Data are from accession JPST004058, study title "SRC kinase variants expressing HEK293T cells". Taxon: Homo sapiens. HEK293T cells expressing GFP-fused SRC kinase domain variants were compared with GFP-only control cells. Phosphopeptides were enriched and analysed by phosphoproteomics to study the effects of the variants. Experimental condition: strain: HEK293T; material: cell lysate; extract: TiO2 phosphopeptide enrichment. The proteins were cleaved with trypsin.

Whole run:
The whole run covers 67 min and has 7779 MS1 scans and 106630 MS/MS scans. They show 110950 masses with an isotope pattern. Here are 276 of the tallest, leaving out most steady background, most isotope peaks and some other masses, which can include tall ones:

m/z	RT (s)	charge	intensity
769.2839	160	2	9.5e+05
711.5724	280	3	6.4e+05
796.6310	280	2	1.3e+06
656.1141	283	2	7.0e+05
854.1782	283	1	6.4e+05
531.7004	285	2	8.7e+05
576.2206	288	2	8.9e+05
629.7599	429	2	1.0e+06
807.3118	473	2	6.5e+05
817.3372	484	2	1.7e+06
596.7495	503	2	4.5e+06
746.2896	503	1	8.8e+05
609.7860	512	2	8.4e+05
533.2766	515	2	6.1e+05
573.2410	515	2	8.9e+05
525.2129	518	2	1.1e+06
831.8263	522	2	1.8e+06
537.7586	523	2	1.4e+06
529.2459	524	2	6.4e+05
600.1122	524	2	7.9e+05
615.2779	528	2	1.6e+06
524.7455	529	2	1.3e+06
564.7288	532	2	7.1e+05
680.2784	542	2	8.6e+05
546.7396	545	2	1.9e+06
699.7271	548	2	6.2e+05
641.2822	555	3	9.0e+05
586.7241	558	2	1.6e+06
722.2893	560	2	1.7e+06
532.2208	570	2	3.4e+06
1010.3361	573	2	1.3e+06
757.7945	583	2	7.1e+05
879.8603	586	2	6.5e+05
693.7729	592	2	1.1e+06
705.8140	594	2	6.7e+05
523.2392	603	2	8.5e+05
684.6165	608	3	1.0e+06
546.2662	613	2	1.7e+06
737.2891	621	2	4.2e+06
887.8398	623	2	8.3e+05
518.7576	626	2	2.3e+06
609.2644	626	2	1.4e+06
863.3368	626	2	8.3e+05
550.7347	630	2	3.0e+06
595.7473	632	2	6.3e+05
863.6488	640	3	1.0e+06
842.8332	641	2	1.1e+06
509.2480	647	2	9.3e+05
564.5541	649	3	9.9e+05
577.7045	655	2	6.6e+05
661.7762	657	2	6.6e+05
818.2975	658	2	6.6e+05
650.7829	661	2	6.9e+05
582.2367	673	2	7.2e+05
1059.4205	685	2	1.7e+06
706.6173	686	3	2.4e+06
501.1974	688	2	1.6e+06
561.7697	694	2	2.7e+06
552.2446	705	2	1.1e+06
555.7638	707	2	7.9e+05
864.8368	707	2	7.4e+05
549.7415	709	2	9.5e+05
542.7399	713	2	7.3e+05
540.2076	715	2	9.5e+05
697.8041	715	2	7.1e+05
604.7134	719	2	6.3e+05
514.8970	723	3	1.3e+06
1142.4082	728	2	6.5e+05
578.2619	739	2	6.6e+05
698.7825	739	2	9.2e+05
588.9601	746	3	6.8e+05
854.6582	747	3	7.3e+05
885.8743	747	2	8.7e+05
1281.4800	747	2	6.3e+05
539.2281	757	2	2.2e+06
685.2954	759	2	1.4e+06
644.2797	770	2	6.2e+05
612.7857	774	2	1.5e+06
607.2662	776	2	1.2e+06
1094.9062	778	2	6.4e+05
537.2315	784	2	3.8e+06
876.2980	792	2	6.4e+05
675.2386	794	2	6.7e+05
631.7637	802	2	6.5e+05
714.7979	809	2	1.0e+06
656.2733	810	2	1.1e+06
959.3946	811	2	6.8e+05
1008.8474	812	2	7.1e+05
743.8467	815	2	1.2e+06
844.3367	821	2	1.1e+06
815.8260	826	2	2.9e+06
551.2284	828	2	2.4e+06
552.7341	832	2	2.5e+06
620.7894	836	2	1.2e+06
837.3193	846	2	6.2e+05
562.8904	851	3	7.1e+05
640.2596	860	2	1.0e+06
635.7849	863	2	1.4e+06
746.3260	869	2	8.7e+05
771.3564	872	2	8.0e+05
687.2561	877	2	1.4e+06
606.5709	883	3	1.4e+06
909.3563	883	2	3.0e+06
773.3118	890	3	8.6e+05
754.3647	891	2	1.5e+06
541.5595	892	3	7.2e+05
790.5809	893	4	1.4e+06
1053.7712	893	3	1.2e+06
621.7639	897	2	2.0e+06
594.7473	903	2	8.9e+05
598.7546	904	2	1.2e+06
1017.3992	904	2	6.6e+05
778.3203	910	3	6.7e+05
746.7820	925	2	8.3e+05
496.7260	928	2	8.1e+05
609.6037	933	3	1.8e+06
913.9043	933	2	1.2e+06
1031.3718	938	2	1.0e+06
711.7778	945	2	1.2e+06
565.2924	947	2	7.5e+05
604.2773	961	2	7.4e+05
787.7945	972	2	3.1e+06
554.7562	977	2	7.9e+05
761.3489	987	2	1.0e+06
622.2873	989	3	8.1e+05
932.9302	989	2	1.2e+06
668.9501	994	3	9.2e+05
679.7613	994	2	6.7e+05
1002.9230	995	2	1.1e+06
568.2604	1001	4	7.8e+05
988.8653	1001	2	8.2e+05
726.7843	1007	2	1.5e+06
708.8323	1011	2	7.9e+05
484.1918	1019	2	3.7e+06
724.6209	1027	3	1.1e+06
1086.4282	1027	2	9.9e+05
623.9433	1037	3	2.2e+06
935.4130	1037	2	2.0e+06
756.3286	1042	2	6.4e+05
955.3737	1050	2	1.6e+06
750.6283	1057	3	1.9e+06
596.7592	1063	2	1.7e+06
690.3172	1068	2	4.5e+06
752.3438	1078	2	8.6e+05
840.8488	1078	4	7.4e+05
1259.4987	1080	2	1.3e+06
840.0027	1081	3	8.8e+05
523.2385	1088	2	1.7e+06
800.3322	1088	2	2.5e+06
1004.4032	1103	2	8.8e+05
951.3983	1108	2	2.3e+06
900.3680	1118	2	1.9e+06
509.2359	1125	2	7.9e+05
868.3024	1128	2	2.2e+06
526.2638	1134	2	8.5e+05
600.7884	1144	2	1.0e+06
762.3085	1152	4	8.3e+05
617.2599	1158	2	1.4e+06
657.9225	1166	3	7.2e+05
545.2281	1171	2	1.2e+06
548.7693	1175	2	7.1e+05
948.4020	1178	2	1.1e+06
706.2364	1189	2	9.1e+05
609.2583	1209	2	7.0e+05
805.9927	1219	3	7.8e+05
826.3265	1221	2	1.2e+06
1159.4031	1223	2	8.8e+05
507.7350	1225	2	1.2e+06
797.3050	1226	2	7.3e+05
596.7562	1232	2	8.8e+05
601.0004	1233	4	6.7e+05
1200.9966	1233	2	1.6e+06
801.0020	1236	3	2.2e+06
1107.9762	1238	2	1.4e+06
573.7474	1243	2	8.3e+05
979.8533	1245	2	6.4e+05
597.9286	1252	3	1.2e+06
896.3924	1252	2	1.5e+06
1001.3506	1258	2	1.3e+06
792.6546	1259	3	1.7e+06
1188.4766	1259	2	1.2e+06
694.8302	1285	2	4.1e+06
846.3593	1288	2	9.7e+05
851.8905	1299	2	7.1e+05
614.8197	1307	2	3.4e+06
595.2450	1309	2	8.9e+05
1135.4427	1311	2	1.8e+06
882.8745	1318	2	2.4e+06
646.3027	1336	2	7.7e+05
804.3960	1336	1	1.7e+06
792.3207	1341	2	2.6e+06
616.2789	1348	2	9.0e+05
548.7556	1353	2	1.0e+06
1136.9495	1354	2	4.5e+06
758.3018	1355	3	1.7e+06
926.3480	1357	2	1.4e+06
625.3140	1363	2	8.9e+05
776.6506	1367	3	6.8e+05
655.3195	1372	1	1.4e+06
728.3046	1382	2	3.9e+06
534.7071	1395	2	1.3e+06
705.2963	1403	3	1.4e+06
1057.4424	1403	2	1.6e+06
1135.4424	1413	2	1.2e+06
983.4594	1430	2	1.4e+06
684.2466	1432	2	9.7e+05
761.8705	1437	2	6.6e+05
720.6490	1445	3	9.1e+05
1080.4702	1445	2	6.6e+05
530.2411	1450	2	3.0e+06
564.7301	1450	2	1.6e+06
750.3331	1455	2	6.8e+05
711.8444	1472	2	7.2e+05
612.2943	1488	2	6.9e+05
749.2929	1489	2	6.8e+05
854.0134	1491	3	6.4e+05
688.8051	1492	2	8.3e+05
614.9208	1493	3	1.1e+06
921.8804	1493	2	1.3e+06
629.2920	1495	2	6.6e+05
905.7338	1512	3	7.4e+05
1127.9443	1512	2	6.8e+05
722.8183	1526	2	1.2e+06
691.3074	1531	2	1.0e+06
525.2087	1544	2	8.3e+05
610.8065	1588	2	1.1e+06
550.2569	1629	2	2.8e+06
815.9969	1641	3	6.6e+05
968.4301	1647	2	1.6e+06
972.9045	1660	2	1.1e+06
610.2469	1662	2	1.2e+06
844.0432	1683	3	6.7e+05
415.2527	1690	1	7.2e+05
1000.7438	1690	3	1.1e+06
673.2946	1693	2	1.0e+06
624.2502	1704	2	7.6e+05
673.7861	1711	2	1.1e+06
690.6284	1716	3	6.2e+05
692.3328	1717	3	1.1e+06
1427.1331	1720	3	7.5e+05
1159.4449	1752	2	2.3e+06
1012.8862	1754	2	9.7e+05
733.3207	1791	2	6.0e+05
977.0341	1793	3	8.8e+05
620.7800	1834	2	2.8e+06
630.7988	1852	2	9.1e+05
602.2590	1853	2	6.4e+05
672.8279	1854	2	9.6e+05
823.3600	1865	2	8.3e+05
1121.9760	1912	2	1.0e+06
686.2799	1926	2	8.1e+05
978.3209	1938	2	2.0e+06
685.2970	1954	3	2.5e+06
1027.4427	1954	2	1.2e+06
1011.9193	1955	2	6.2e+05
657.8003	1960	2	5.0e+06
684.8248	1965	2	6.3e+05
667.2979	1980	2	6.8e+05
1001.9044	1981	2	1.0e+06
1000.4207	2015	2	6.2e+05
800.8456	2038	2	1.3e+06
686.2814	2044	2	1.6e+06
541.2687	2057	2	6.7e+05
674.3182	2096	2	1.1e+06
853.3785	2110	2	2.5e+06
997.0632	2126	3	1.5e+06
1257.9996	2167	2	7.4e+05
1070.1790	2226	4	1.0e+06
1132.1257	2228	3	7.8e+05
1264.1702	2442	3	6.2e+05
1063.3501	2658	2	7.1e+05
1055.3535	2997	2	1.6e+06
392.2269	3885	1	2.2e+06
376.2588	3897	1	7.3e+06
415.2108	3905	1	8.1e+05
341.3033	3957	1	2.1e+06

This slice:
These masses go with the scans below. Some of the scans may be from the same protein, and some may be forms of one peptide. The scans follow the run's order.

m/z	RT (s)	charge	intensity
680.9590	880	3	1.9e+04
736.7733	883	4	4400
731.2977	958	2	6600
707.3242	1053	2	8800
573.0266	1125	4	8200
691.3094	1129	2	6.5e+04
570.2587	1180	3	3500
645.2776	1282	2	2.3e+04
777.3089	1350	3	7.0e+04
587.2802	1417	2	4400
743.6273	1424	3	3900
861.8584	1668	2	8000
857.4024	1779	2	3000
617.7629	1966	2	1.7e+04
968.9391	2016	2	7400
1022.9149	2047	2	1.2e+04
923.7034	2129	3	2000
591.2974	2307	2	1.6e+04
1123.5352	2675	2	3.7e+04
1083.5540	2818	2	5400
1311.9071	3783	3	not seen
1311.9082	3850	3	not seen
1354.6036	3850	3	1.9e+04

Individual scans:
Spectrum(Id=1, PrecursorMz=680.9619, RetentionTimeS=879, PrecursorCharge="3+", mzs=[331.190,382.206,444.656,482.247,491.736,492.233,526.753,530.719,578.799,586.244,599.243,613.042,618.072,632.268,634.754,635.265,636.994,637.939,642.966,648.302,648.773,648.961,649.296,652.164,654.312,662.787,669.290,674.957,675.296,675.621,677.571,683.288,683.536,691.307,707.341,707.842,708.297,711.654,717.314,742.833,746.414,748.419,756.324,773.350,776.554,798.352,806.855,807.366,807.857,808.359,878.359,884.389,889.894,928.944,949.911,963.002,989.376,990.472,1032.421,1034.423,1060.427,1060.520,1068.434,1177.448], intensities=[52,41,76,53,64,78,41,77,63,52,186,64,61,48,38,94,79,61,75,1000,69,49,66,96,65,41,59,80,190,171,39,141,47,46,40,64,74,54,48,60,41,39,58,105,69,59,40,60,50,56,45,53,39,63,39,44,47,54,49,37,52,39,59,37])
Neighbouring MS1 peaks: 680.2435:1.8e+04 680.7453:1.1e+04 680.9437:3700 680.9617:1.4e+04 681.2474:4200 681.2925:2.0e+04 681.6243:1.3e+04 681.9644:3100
Assignments:
648.302: precursor-H3PO4^3+
675.296: precursor-NH3^3+
599.243: b11^2+
773.350: y6
674.957: precursor-H2O^3+
530.719: b10^2+
708.297: b13^2+
707.842: y14-H3PO4^2+ isotope
756.324: y14^2+
1060.427: b10
1032.421: a10
989.376: b9
878.359: y16^2+
526.753: y9^2+
746.414: y7-H3PO4
707.341: y14-H3PO4^2+
806.855: b15-H3PO4^2+
634.754: b12^2+
Proposed peptide: EREDSGDAEAHAFKS[Phospho]PSK
Probability correct: 85%
Alternatives: none found
Source protein: Bromodomain-containing protein 7 (BRD7, Q9NPI1)

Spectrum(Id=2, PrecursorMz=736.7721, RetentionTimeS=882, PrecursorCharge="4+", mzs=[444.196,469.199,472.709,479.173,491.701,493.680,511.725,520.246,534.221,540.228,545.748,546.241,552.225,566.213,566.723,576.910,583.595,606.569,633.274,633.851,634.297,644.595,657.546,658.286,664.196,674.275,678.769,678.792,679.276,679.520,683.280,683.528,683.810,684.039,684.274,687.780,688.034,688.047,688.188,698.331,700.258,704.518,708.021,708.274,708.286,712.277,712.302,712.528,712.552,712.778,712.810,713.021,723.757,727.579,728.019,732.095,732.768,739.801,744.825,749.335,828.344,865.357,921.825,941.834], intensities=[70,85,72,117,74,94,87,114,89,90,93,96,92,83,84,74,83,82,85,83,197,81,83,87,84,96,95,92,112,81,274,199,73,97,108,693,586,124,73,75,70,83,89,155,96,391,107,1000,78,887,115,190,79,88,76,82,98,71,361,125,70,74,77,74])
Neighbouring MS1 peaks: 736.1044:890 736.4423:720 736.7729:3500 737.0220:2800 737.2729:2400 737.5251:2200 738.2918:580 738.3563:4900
Assignments:
712.528: precursor-H3PO4^4+ isotope
712.778: precursor-H3PO4^4+ 2nd isotope
712.277: precursor-H3PO4^4+
744.825: y14^2+
634.297: b5
749.335: b6
520.246: b4
545.748: y10^2+
664.196: b10^2+
865.357: y16-NH3^2+
Proposed peptide: REAYNDS[Phospho]S[Phospho]DEESSSHHGPGVQC[Carbamidomethyl]AHQ
Probability correct: 75%
Alternatives: none found
Source protein: DnaJ homolog subfamily A member 2 (DNAJA2, O60884), if the peptide is right

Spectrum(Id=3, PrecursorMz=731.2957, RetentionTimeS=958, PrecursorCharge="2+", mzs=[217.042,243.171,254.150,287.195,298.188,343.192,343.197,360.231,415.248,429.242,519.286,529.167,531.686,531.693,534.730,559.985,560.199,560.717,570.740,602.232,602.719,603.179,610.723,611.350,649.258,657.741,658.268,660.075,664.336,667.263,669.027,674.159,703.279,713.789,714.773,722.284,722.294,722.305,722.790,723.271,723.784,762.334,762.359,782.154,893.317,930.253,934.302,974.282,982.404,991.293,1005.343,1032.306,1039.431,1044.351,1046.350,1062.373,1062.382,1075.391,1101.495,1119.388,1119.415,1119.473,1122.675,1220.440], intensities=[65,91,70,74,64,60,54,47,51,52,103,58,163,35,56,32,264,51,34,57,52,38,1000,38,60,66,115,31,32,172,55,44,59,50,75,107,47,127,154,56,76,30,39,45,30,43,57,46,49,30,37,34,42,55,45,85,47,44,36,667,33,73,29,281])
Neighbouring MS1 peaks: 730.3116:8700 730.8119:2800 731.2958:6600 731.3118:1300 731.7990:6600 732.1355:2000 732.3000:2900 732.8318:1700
Assignments:
610.723: y9^2+
1119.388: y8
1220.440: y9
560.199: y8^2+
667.263: y10^2+
531.686: y7^2+
722.790: precursor-NH3^2+
658.268: y10-H2O^2+
722.284: precursor-H2O^2+
519.286: y4
1062.373: y7
1044.351: y7-H2O
343.197: b4
1005.343: y6
Proposed peptide: GALTGGY[Phospho]Y[Phospho]DTRK
Probability correct: 99%
Alternatives: none found
Source protein: Structural maintenance of chromosomes protein 3 (SMC3, Q9UQE7)

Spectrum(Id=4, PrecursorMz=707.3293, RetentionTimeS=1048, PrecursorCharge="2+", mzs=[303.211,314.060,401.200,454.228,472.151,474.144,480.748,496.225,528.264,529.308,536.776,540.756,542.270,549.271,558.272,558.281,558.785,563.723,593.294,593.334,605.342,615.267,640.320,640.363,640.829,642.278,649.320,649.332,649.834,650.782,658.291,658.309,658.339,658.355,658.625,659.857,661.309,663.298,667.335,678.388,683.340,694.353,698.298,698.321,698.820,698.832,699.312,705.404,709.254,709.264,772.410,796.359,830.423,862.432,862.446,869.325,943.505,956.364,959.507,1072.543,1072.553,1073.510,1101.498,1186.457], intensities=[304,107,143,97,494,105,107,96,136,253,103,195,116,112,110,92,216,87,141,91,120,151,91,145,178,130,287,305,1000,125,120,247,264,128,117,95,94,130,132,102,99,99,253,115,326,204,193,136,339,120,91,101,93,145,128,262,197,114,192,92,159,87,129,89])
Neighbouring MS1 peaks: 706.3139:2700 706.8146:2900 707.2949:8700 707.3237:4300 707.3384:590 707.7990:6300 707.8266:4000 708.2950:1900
Assignments:
472.151: b3
698.820: precursor-NH3^2+
303.211: y2
658.339: precursor-H3PO4^2+
529.308: y4
658.355: y5
698.321: precursor-H2O^2+
772.410: y6
Proposed peptide: VY[Phospho]ELGNEPERK
Probability correct: 99%
Alternatives: none found
Source protein: AT-rich interactive domain-containing protein 1B (ARID1B, Q8NFD5)

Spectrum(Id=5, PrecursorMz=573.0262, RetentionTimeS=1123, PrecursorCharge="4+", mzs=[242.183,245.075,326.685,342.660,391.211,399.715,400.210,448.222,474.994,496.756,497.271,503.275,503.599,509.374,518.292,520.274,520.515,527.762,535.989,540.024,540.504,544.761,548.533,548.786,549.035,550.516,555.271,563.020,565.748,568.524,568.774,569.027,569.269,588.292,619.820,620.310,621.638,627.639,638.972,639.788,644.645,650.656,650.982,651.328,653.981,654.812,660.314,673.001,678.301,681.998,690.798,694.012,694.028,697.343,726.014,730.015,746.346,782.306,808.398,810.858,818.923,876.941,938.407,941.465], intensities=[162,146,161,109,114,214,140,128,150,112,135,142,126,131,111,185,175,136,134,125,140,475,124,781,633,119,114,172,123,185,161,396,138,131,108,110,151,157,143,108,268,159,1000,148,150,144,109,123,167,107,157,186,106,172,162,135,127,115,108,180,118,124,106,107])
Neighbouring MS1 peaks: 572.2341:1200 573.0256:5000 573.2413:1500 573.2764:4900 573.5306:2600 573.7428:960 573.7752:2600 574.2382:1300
Assignments: nothing assigned
Proposed peptide: unknown

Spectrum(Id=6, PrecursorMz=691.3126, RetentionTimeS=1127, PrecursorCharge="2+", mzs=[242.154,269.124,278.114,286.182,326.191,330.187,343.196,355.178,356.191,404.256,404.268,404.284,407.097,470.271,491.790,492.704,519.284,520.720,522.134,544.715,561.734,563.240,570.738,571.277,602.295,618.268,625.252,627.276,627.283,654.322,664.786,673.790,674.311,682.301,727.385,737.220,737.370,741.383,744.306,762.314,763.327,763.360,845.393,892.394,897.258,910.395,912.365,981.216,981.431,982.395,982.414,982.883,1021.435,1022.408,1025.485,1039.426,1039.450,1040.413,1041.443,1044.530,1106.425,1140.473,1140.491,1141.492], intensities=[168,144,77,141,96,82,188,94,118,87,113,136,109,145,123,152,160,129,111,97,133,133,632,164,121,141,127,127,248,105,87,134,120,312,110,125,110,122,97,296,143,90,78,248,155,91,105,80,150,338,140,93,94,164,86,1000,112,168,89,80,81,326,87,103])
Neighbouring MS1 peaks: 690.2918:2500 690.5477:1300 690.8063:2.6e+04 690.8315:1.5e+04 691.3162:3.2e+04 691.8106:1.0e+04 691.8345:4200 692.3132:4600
Compared with scan 3, the neutral mass is about 79.97 Da lighter. Shared peaks include scan 3's b4 and y4. Shifted by that mass, divided by the ion's charge: scan 3's y7 to 982.395, y8 to 1039.426, y9 to 1140.473, y9^2+ to 570.738, y10^2+ to 627.283.
Assignments:
1039.426: y8
570.738: y9^2+
982.395: y7
1140.473: y9
682.301: precursor-H2O^2+
762.314: y5
627.283: y10^2+
343.196: b4
242.154: b3
1022.408: y8-NH3
519.284: y4
286.182: y2-NH3
618.268: b11^2+
561.734: y9-H2O^2+
602.295: b7-H2O
407.097: internal YY[Phospho]
744.306: y5-H2O
404.256: y3
278.114: internal GGY
Proposed peptide: GALTGGYY[Phospho]DTRK
Probability correct: 98%
Alternatives: none found
Source protein: Structural maintenance of chromosomes protein 3 (SMC3, Q9UQE7)

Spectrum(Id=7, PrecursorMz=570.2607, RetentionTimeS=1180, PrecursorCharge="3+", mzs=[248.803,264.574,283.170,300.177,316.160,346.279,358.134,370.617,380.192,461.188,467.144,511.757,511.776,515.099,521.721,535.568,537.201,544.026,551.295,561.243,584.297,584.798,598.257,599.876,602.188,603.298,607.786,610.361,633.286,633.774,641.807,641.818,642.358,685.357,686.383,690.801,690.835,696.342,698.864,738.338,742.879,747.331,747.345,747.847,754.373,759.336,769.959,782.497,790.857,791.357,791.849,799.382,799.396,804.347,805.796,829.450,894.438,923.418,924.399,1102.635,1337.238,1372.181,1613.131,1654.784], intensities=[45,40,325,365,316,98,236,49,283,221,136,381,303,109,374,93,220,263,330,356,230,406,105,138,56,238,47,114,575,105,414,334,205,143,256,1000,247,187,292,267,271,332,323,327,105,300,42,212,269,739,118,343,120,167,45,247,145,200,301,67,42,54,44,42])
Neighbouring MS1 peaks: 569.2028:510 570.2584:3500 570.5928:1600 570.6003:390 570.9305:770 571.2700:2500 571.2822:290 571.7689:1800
Assignments:
690.801: y13^2+
633.286: y12^2+
641.807: y13-H3PO4^2+
561.243: b11^2+
747.847: y14^2+ isotope
747.345: y14^2+
790.857: y15^2+
738.338: y14-H2O^2+
584.297: y12-H3PO4^2+
685.357: y7
Proposed peptide: GASLDGERAS[Phospho]PEAAAAR
Probability correct: 90%
Alternatives: none found
Source protein: Protein KRBA1 (KRBA1, A5PL33)

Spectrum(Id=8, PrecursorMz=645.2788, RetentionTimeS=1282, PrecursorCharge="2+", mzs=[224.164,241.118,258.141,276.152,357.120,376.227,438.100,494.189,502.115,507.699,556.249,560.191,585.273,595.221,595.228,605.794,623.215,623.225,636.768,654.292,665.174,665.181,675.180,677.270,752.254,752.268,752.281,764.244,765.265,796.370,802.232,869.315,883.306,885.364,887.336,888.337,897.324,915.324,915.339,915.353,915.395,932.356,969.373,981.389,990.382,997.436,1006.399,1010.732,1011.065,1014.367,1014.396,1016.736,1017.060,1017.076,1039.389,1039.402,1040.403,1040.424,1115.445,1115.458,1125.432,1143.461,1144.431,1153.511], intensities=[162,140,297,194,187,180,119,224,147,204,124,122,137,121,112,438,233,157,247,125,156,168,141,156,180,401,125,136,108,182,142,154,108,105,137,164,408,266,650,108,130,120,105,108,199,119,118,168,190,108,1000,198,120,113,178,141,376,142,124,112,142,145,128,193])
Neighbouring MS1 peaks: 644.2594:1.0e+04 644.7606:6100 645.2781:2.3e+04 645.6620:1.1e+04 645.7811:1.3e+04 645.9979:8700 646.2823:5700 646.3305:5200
Assignments:
1014.396: b7
897.324: b6-H2O
752.268: b5
258.141: y2-H2O
915.324: b6
636.768: precursor-NH3^2+
494.189: b3
507.699: b7^2+
276.152: y2
796.370: y6
665.181: internal Y[Phospho]EEY
623.225: b4
1143.461: b8
1125.432: b8-H2O
1039.402: y7
887.336: a6
1115.445: a8
595.228: a4
Proposed peptide: HLY[Phospho]EEYVEK
Probability correct: 99%
Alternatives: none found
Source protein: Bromodomain-containing protein 7 (BRD7, Q9NPI1)

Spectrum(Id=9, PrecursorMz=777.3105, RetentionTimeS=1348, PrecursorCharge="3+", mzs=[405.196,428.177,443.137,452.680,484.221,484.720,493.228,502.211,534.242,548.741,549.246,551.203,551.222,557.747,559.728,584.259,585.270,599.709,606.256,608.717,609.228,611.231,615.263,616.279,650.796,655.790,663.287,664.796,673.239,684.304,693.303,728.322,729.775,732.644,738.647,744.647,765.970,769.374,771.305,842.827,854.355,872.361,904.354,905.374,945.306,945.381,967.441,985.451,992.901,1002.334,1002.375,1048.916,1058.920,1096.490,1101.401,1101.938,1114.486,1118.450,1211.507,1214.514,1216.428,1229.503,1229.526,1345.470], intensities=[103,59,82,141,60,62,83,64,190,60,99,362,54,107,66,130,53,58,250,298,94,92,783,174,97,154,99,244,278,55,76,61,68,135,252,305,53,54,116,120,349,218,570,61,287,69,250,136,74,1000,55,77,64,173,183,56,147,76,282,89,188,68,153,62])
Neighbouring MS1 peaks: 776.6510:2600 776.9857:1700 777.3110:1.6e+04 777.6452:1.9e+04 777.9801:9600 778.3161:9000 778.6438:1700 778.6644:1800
Assignments: nothing assigned
Proposed peptide: unassigned

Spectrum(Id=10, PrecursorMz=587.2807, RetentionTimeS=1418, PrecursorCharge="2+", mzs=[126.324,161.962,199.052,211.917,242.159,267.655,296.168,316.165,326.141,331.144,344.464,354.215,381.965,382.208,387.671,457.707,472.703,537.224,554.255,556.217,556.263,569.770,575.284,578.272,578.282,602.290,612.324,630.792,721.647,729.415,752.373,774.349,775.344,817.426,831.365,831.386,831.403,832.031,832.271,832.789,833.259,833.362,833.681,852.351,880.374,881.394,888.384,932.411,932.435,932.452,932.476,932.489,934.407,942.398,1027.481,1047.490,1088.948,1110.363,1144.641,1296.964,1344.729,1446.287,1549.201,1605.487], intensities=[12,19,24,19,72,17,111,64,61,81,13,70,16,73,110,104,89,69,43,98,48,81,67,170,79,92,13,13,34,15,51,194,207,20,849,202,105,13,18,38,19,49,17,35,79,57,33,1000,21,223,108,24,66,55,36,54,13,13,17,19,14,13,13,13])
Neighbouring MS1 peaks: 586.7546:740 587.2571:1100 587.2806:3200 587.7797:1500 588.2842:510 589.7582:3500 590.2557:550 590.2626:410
Compared with scan 6, the neutral mass is about 208.06 Da lighter. Moved by the same mass: scan 6's y5 to 554.255 (y4 here), y7 to 774.349 (y6 here), y8 to 831.365 (y7 here), y9 to 932.411 (y8 here).
Assignments:
932.411: y8
831.365: y7
774.349: y6
578.272: precursor-H2O^2+
387.671: y6^2+
457.707: y8-H2O^2+
602.290: b7-H2O
880.374: b9-H2O
382.208: b5-H2O
537.224: y4-NH3
554.255: y4
1027.481: y9-H2O
Proposed peptide: GALTGGYYDTR
Probability correct: 90%
Alternatives: none found
Source protein: Structural maintenance of chromosomes protein 3 (SMC3, Q9UQE7)

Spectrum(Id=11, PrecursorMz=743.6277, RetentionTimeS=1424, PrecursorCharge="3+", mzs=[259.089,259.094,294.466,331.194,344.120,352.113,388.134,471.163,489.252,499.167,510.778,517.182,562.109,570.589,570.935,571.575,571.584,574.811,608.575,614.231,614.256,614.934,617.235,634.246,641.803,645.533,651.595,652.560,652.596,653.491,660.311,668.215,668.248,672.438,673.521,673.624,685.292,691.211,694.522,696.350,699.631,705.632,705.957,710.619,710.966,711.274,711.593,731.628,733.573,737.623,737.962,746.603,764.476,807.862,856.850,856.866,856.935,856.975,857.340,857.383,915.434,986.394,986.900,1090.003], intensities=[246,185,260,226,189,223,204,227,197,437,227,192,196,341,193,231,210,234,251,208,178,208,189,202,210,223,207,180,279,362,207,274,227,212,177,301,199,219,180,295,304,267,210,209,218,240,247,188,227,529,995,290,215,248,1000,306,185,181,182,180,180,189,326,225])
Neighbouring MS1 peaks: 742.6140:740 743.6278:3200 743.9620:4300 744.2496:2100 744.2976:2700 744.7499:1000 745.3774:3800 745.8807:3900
Assignments:
856.850: y14^2+
737.962: precursor-NH3^3+
737.623: precursor-H2O^3+
499.167: b4-H2O
807.862: y14-H3PO4^2+
710.966: precursor-H3PO4^3+
614.231: b5
660.311: y5-NH3
388.134: b3
685.292: y11^2+
517.182: b4
259.094: b2
915.434: y7
Proposed peptide: EEEEPMDTSS[Phospho]VTHTEHYK
Probability correct: 35%
Alternatives: EEEEPMDTS[Phospho]SVTHTEHYK (30%); EEEEPMDT[Phospho]SSVTHTEHYK (15%)
The fragments leave the site open.
Source protein: Heterogeneous nuclear ribonucleoprotein R (HNRNPR, O43390)

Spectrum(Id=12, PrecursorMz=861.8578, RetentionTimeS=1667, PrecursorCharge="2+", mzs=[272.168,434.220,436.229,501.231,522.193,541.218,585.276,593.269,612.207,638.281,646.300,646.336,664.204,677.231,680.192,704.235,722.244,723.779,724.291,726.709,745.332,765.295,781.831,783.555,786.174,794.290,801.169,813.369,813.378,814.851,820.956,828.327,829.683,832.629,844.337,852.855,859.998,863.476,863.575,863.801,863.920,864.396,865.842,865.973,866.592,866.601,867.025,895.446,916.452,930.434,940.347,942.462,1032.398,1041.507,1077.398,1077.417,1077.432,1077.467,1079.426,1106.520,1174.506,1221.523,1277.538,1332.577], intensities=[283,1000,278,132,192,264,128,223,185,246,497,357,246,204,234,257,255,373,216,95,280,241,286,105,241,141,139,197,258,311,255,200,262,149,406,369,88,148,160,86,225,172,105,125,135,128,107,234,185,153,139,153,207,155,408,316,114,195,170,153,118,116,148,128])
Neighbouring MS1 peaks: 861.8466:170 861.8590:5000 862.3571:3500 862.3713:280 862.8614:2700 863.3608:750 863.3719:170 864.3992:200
Assignments:
434.220: y4
646.300: y6
723.779: y12^2+
852.855: precursor-H2O^2+
1077.417: b8
704.235: b5-H2O
722.244: b5
593.269: y11-H2O^2+
724.291: b12^2+
930.434: y8
940.347: b7
501.231: y9^2+
Proposed peptide: YIY[Phospho]DSAFHPDTGEK
Probability correct: 65%
Alternatives: YIYDS[Phospho]AFHPDTGEK (30%)
The fragments leave the site open.
Source protein: Sideroflexin-1 (SFXN1, Q9H9B4)

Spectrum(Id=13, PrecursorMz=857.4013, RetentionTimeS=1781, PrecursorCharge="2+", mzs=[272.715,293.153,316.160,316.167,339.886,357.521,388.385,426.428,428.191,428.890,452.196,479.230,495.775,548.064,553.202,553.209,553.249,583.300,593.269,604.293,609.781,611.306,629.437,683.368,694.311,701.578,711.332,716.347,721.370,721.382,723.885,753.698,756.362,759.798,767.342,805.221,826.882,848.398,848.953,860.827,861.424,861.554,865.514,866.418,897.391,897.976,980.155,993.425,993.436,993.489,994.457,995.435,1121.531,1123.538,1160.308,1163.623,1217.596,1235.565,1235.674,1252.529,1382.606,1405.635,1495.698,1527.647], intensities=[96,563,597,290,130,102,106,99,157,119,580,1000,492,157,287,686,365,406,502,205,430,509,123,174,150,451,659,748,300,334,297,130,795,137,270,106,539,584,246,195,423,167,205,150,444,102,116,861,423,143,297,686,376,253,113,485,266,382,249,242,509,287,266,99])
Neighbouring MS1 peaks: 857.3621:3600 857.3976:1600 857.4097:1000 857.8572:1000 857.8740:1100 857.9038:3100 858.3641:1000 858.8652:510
Assignments:
479.230: b4
756.362: y11^2+
553.209: y3
848.398: precursor-H2O^2+
293.153: y2-NH3
593.269: b5
609.781: y9-NH3^2+
993.436: y7
1235.565: y9
1121.531: y8
721.370: b6
316.167: b3
767.342: y5
694.311: b11-NH3^2+
Proposed peptide: AMIYNKPETIY[Phospho]YK
Probability correct: 60%
Alternatives: AMIYNKPETIYY[Phospho]K (40%)
The fragments leave the site open.
Source protein: Bromodomain-containing protein 7 (BRD7, Q9NPI1)

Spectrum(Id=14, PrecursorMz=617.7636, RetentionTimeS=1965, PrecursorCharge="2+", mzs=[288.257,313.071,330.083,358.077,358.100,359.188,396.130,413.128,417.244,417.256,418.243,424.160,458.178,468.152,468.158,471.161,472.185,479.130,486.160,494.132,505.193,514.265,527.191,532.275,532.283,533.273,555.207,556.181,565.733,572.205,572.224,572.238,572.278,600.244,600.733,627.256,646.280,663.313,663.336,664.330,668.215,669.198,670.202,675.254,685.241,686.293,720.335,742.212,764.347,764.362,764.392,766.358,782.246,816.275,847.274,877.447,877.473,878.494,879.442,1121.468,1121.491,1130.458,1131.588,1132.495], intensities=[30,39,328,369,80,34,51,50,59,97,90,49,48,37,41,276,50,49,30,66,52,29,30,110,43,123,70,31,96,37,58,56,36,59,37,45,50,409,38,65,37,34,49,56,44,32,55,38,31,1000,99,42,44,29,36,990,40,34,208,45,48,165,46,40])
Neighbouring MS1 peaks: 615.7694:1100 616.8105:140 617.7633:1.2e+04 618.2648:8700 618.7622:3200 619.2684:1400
Assignments:
764.362: y6
877.447: y7
663.313: y5
358.077: b2
330.083: a2
471.161: b3
532.275: y4
417.244: y3
646.280: y5-NH3
685.241: b5-H2O
572.205: b4
514.265: y4-H2O
Proposed peptide: NY[Phospho]ITMDELR
Probability correct: 99%
Alternatives: none found
Source protein: Alpha-actinin-1 (ACTN1, P12814)

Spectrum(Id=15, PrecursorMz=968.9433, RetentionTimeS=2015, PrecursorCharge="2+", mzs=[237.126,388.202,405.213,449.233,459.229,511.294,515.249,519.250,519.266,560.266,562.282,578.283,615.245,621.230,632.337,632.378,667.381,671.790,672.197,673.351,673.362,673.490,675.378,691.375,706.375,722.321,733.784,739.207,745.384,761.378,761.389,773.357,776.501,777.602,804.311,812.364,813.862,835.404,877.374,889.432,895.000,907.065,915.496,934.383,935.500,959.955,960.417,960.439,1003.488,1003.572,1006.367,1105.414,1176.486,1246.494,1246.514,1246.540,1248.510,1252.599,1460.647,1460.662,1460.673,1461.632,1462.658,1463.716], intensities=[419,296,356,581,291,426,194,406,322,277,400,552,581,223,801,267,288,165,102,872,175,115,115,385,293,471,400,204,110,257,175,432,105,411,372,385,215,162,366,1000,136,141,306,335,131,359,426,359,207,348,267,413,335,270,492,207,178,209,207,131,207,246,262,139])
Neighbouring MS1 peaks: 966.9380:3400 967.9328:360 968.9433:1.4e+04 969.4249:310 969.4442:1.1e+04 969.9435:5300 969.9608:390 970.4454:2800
Assignments:
889.432: y7
673.351: b6-H2O
632.337: y5
615.245: y9-NH3^2+
578.283: b5
1246.514: y9
722.321: y11-NH3^2+
960.417: precursor-NH3^2+
519.250: y4
691.375: b6
812.364: y12^2+
405.213: y3
934.383: b7
1176.486: b9
459.229: b4-H2O
560.266: b5-H2O
761.378: y6
621.230: internal YTIY[Phospho]
1003.488: y8
1460.647: y11
671.790: y10-NH3^2+
Proposed peptide: ALEYTIY[Phospho]NQELNETR
Probability correct: 99%
Alternatives: none found
Source protein: Structural maintenance of chromosomes protein 3 (SMC3, Q9UQE7)

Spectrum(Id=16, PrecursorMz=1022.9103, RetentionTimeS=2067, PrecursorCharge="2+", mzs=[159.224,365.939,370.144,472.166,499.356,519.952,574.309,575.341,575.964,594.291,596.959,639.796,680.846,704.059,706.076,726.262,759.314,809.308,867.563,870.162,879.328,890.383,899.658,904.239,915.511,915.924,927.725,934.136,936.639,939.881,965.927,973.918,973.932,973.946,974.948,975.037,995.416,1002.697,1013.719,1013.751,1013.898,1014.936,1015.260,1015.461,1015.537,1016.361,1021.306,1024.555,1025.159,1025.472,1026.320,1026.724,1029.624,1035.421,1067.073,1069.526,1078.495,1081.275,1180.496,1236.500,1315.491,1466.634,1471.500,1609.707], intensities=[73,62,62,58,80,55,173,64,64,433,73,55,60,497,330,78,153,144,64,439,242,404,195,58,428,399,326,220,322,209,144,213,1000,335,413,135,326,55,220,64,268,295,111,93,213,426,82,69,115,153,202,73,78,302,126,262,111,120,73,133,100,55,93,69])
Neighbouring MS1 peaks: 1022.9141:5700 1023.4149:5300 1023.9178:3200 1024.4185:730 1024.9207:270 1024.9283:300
Assignments:
1013.898: precursor-H2O^2+
1069.526: y8
973.918: precursor-H3PO4^2+
574.309: y4
809.308: b8
1236.500: y9
1471.500: b13
Proposed peptide: APS[Phospho]DTGSLS[Phospho]PPWDQDRR
Probability correct: 45%
Alternatives: none found
Source protein: Melanoma inhibitory activity protein 2 (MIA2, Q96PC5), if the peptide is right

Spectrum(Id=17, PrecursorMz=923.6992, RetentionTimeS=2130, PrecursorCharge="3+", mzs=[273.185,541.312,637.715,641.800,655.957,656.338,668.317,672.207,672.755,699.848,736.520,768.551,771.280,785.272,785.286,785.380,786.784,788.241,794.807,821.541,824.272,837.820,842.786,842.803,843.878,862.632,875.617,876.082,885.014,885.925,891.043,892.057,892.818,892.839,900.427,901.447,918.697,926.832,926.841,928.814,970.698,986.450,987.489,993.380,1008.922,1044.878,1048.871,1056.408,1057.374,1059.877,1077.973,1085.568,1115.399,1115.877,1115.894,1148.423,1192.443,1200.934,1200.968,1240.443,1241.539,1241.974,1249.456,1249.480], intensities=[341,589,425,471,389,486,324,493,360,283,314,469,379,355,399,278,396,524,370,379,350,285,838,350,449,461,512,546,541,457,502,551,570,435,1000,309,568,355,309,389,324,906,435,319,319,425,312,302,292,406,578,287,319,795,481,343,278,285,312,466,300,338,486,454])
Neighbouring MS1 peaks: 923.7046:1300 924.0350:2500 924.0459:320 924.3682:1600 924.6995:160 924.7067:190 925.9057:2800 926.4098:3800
Assignments:
986.450: y9
842.786: b14^2+
541.312: y5
891.043: precursor-H3PO4^3+
656.338: y6
1249.456: b22^2+
641.800: y12-NH3^2+
1240.443: b22-H2O^2+
785.272: b13^2+
926.832: b16-H2O^2+
1048.871: b18-NH3^2+
1057.374: b18^2+
699.848: y13^2+
785.380: y7
Proposed peptide: YDS[Phospho]DGDKS[Phospho]DDLVVDVSNEDPATPR
Probability correct: 35%
Alternatives: Y[Phospho]DS[Phospho]DGDKSDDLVVDVSNEDPATPR (30%); Y[Phospho]DSDGDKS[Phospho]DDLVVDVSNEDPATPR (20%)
The fragments leave the site open.
Source protein: Transducin-like enhancer protein 3 (TLE3, Q04726)

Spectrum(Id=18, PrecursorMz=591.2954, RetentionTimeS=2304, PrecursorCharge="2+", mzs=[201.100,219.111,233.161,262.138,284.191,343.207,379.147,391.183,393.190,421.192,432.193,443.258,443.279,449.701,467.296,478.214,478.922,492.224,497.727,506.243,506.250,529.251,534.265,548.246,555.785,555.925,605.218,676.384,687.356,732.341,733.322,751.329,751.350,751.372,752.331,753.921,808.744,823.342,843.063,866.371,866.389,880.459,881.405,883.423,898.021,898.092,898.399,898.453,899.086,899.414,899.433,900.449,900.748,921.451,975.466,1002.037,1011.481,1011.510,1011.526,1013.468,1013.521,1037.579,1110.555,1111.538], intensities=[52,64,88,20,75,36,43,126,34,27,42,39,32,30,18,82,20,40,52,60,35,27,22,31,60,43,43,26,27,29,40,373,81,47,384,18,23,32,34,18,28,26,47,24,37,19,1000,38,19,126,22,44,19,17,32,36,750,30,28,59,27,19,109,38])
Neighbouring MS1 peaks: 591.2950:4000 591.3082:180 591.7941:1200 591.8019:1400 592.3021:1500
Assignments:
898.399: y7
1011.481: y8
751.329: y6
391.183: y3
1110.555: y9
478.214: y4
506.243: y8^2+
555.785: y9^2+
497.727: y8-NH3^2+
733.322: y6-H2O
449.701: y7^2+
421.192: internal LFC[Carbamidomethyl]
262.138: y2
Proposed peptide: AVLFC[Carbamidomethyl]LSEDK
Probability correct: 99%
Alternatives: none found
Source protein: Cofilin-1 (CFL1, P23528)

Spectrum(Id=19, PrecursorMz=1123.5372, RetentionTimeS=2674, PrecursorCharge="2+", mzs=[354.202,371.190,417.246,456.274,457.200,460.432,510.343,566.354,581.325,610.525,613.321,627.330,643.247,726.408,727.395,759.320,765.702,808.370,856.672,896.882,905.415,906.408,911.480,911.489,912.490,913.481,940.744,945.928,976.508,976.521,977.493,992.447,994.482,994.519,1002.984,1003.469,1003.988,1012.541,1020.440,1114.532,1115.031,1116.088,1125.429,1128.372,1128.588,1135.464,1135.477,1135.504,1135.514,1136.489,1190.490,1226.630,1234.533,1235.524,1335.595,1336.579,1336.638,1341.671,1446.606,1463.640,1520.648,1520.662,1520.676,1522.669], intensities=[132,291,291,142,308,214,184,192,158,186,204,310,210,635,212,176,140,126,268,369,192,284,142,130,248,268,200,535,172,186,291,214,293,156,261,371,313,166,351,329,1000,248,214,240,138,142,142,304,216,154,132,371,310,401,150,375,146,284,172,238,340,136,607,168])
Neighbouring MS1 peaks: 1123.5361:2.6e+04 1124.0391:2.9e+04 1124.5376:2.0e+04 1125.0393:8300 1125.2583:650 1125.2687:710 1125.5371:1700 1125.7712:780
Assignments:
1115.031: precursor-NH3^2+
726.408: b7
945.928: y17^2+
1226.630: b12
1020.440: y8
1114.532: precursor-H2O^2+
627.330: b6
1234.533: y10
371.190: internal VGDV
1341.671: b13
1463.640: y12
905.415: y7
1446.606: y12-NH3
1012.541: b10
994.519: b10-H2O
1136.489: y9 isotope
1335.595: y11
911.480: b9
1135.477: y9
1520.662: y13
808.370: y6
Proposed peptide: EILVGDVGQTVDDPY[Phospho]ATFVK
Probability correct: 98%
Alternatives: none found
Source protein: Cofilin-1 (CFL1, P23528)

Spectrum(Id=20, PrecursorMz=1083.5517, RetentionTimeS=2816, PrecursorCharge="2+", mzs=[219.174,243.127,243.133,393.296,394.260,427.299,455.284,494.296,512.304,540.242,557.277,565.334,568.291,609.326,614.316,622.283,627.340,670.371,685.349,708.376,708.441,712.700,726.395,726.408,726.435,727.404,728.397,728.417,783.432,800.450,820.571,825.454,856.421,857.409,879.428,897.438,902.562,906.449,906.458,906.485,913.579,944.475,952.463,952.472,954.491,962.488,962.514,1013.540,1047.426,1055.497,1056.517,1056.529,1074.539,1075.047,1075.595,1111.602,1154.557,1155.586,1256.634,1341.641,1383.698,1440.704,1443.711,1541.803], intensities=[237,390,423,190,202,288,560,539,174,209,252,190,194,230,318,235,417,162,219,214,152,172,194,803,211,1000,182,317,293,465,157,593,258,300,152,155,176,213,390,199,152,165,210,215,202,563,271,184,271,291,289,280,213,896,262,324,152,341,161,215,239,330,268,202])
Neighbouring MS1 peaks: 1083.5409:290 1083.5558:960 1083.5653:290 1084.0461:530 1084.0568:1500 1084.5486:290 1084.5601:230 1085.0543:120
Relative to scan 19, the neutral mass is about 79.97 Da lighter. Recurring here: scan 19's b6, b7 and b13. Moved by the same mass: scan 19's y6 to 728.397, y7 to 825.454, y9 to 1055.497, y10 to 1154.557, y12 to 1383.698.
Assignments:
1075.047: precursor-NH3^2+
726.408: b7
825.454: y7
962.488: y18^2+
455.284: b4
494.296: y4
243.133: b2
627.340: b6
1440.704: y13
1111.602: b11
783.432: b8
1055.497: y9
856.421: y16^2+
1383.698: y12
609.326: b6-H2O
1341.641: b13
1074.539: precursor-H2O^2+
565.334: y5
728.397: y6
512.304: b5
897.438: y17-NH3^2+
1154.557: y10
Proposed peptide: EILVGDVGQTVDDPYATFVK
Probability correct: 98%
Alternatives: none found
Source protein: Cofilin-1 (CFL1, P23528)

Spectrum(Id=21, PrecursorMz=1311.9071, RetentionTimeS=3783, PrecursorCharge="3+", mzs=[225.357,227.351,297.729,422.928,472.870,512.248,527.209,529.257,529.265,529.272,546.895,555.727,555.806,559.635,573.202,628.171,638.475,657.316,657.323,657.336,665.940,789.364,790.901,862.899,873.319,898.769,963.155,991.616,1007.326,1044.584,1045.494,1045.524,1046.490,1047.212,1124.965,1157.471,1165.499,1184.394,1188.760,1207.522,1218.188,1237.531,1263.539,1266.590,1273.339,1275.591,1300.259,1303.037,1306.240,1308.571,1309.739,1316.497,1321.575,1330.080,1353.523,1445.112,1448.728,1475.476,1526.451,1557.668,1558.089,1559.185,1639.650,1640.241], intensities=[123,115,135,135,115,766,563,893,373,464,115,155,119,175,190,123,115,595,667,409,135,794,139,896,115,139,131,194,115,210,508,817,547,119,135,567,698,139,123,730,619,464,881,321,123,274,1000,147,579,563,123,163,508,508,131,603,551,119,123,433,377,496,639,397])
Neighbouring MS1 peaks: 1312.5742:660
Assignments:
657.323: y6
1445.112: b23^2+
1306.240: precursor-NH3^3+
1046.490: y9 isotope
1045.494: y9
1321.575: b21-NH3^2+
1330.080: b21^2+
1557.668: b25^2+
529.265: y5
1275.591: y11
Proposed peptide: DPEERPTFEY[Phospho]LQSFLEDYFTATEPQYQPGENL
Probability correct: 55%
Alternatives: DPEERPTFEYLQSFLEDY[Phospho]FTATEPQYQPGENL (5%)
The fragments leave the site open.
Source protein: Tyrosine-protein kinase Fyn (FYN, P06241), if the peptide is right

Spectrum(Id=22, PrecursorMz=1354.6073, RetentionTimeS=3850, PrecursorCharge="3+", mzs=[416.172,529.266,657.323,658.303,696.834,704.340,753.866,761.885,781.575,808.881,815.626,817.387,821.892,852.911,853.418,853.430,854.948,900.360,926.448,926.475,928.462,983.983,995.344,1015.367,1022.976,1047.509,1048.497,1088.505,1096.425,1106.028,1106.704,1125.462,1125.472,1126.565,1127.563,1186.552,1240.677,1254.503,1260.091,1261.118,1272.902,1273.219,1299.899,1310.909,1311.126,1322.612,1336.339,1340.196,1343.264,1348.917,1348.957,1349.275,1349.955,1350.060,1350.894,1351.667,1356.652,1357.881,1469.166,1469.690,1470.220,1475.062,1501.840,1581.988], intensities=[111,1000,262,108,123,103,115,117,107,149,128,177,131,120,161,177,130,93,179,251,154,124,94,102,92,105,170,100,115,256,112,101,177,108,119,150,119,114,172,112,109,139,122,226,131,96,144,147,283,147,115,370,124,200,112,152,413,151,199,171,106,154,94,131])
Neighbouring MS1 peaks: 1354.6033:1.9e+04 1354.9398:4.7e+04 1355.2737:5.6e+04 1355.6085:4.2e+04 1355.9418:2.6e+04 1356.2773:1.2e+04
Assignments:
529.266: y5
657.323: y6
1469.166: b24^2+
817.387: b13^2+
808.881: b13-NH3^2+
1348.917: precursor-NH3^3+
696.834: b11^2+
1254.503: y10
1125.462: y9
900.360: y7
Proposed peptide: KDPEERPTFEYLQSFLEDYFTATEPQY[Phospho]QPGENL
Probability correct: 60%
Alternatives: none found
Source protein: Tyrosine-protein kinase Fyn (FYN, P06241), if the peptide is right

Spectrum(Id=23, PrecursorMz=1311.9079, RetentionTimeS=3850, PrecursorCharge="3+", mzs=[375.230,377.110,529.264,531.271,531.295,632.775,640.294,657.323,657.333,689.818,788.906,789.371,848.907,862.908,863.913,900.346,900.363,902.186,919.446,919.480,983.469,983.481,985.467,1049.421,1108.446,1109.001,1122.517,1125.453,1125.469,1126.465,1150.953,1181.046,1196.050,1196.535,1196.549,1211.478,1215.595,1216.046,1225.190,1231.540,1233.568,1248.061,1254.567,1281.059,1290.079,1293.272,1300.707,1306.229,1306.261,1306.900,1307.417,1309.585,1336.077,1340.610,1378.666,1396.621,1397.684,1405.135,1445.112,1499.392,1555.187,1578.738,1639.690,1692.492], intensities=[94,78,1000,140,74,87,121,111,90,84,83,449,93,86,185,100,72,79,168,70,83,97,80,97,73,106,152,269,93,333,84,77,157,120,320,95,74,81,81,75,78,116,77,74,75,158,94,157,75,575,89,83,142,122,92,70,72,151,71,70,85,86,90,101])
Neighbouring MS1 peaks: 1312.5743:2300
Assignments:
529.264: y5
1306.229: precursor-NH3^3+
1405.135: b23^2+
1340.610: b22^2+
640.294: y6-NH3
657.323: y6
900.346: y7
1125.469: y9
632.775: b10^2+
1254.567: b20^2+
1290.079: b21^2+
1281.059: b21-H2O^2+
1108.446: y9-NH3
1396.621: b23-NH3^2+
Proposed peptide: DPEERPTFEYLQSFLEDYFTATEPQY[Phospho]QPGENL
Probability correct: 90%
Alternatives: none found
Source protein: Tyrosine-protein kinase Fyn (FYN, P06241)

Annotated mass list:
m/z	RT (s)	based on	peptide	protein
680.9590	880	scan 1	EREDSGDAEAHAFKS[Phospho]PSK	BRD7
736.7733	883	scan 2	REAYNDS[Phospho]S[Phospho]DEESSSHHGPGVQC[Carbamidomethyl]AHQ (uncertain)	DNAJA2, if the peptide is right
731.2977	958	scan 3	GALTGGY[Phospho]Y[Phospho]DTRK	SMC3
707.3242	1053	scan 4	VY[Phospho]ELGNEPERK	ARID1B
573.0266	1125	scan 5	unlabelled	-
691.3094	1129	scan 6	GALTGGYY[Phospho]DTRK	SMC3
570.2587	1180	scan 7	GASLDGERAS[Phospho]PEAAAAR	KRBA1
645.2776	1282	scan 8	HLY[Phospho]EEYVEK	BRD7
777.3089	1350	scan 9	unlabelled	-
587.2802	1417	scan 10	GALTGGYYDTR	SMC3
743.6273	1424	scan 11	EEEEPMDTSS[Phospho]VTHTEHYK (site uncertain)	HNRNPR
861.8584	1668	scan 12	YIY[Phospho]DSAFHPDTGEK (site uncertain)	SFXN1
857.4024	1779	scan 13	AMIYNKPETIY[Phospho]YK (site uncertain)	BRD7
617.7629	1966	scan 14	NY[Phospho]ITMDELR	ACTN1
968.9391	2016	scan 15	ALEYTIY[Phospho]NQELNETR	SMC3
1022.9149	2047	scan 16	APS[Phospho]DTGSLS[Phospho]PPWDQDRR (only a guess)	MIA2, if the peptide is right
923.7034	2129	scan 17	YDS[Phospho]DGDKS[Phospho]DDLVVDVSNEDPATPR (site uncertain)	TLE3
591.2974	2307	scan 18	AVLFC[Carbamidomethyl]LSEDK	CFL1
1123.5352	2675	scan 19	EILVGDVGQTVDDPY[Phospho]ATFVK	CFL1
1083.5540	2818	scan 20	EILVGDVGQTVDDPYATFVK	CFL1
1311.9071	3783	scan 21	DPEERPTFEY[Phospho]LQSFLEDYFTATEPQYQPGENL (uncertain)	FYN, if the peptide is right
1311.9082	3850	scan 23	DPEERPTFEYLQSFLEDYFTATEPQY[Phospho]QPGENL	FYN
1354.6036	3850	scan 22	KDPEERPTFEYLQSFLEDYFTATEPQY[Phospho]QPGENL (uncertain)	FYN, if the peptide is right

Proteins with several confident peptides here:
- Scans 1, 8 and 13: 3 peptides of Bromodomain-containing protein 7 (BRD7, Q9NPI1). These scans cover residues 13-21, 207-219 and 275-292 of its 651 residues.
- Scans 3, 6, 10 and 15: 3 peptides of Structural maintenance of chromosomes protein 3 (SMC3, Q9UQE7). These scans cover residues 222-236 and 662-673 of its 1217 residues.
- Scans 18, 19 and 20: 2 peptides of Cofilin-1 (CFL1, P23528). These scans cover residues 35-44 and 54-73 of its 166 residues.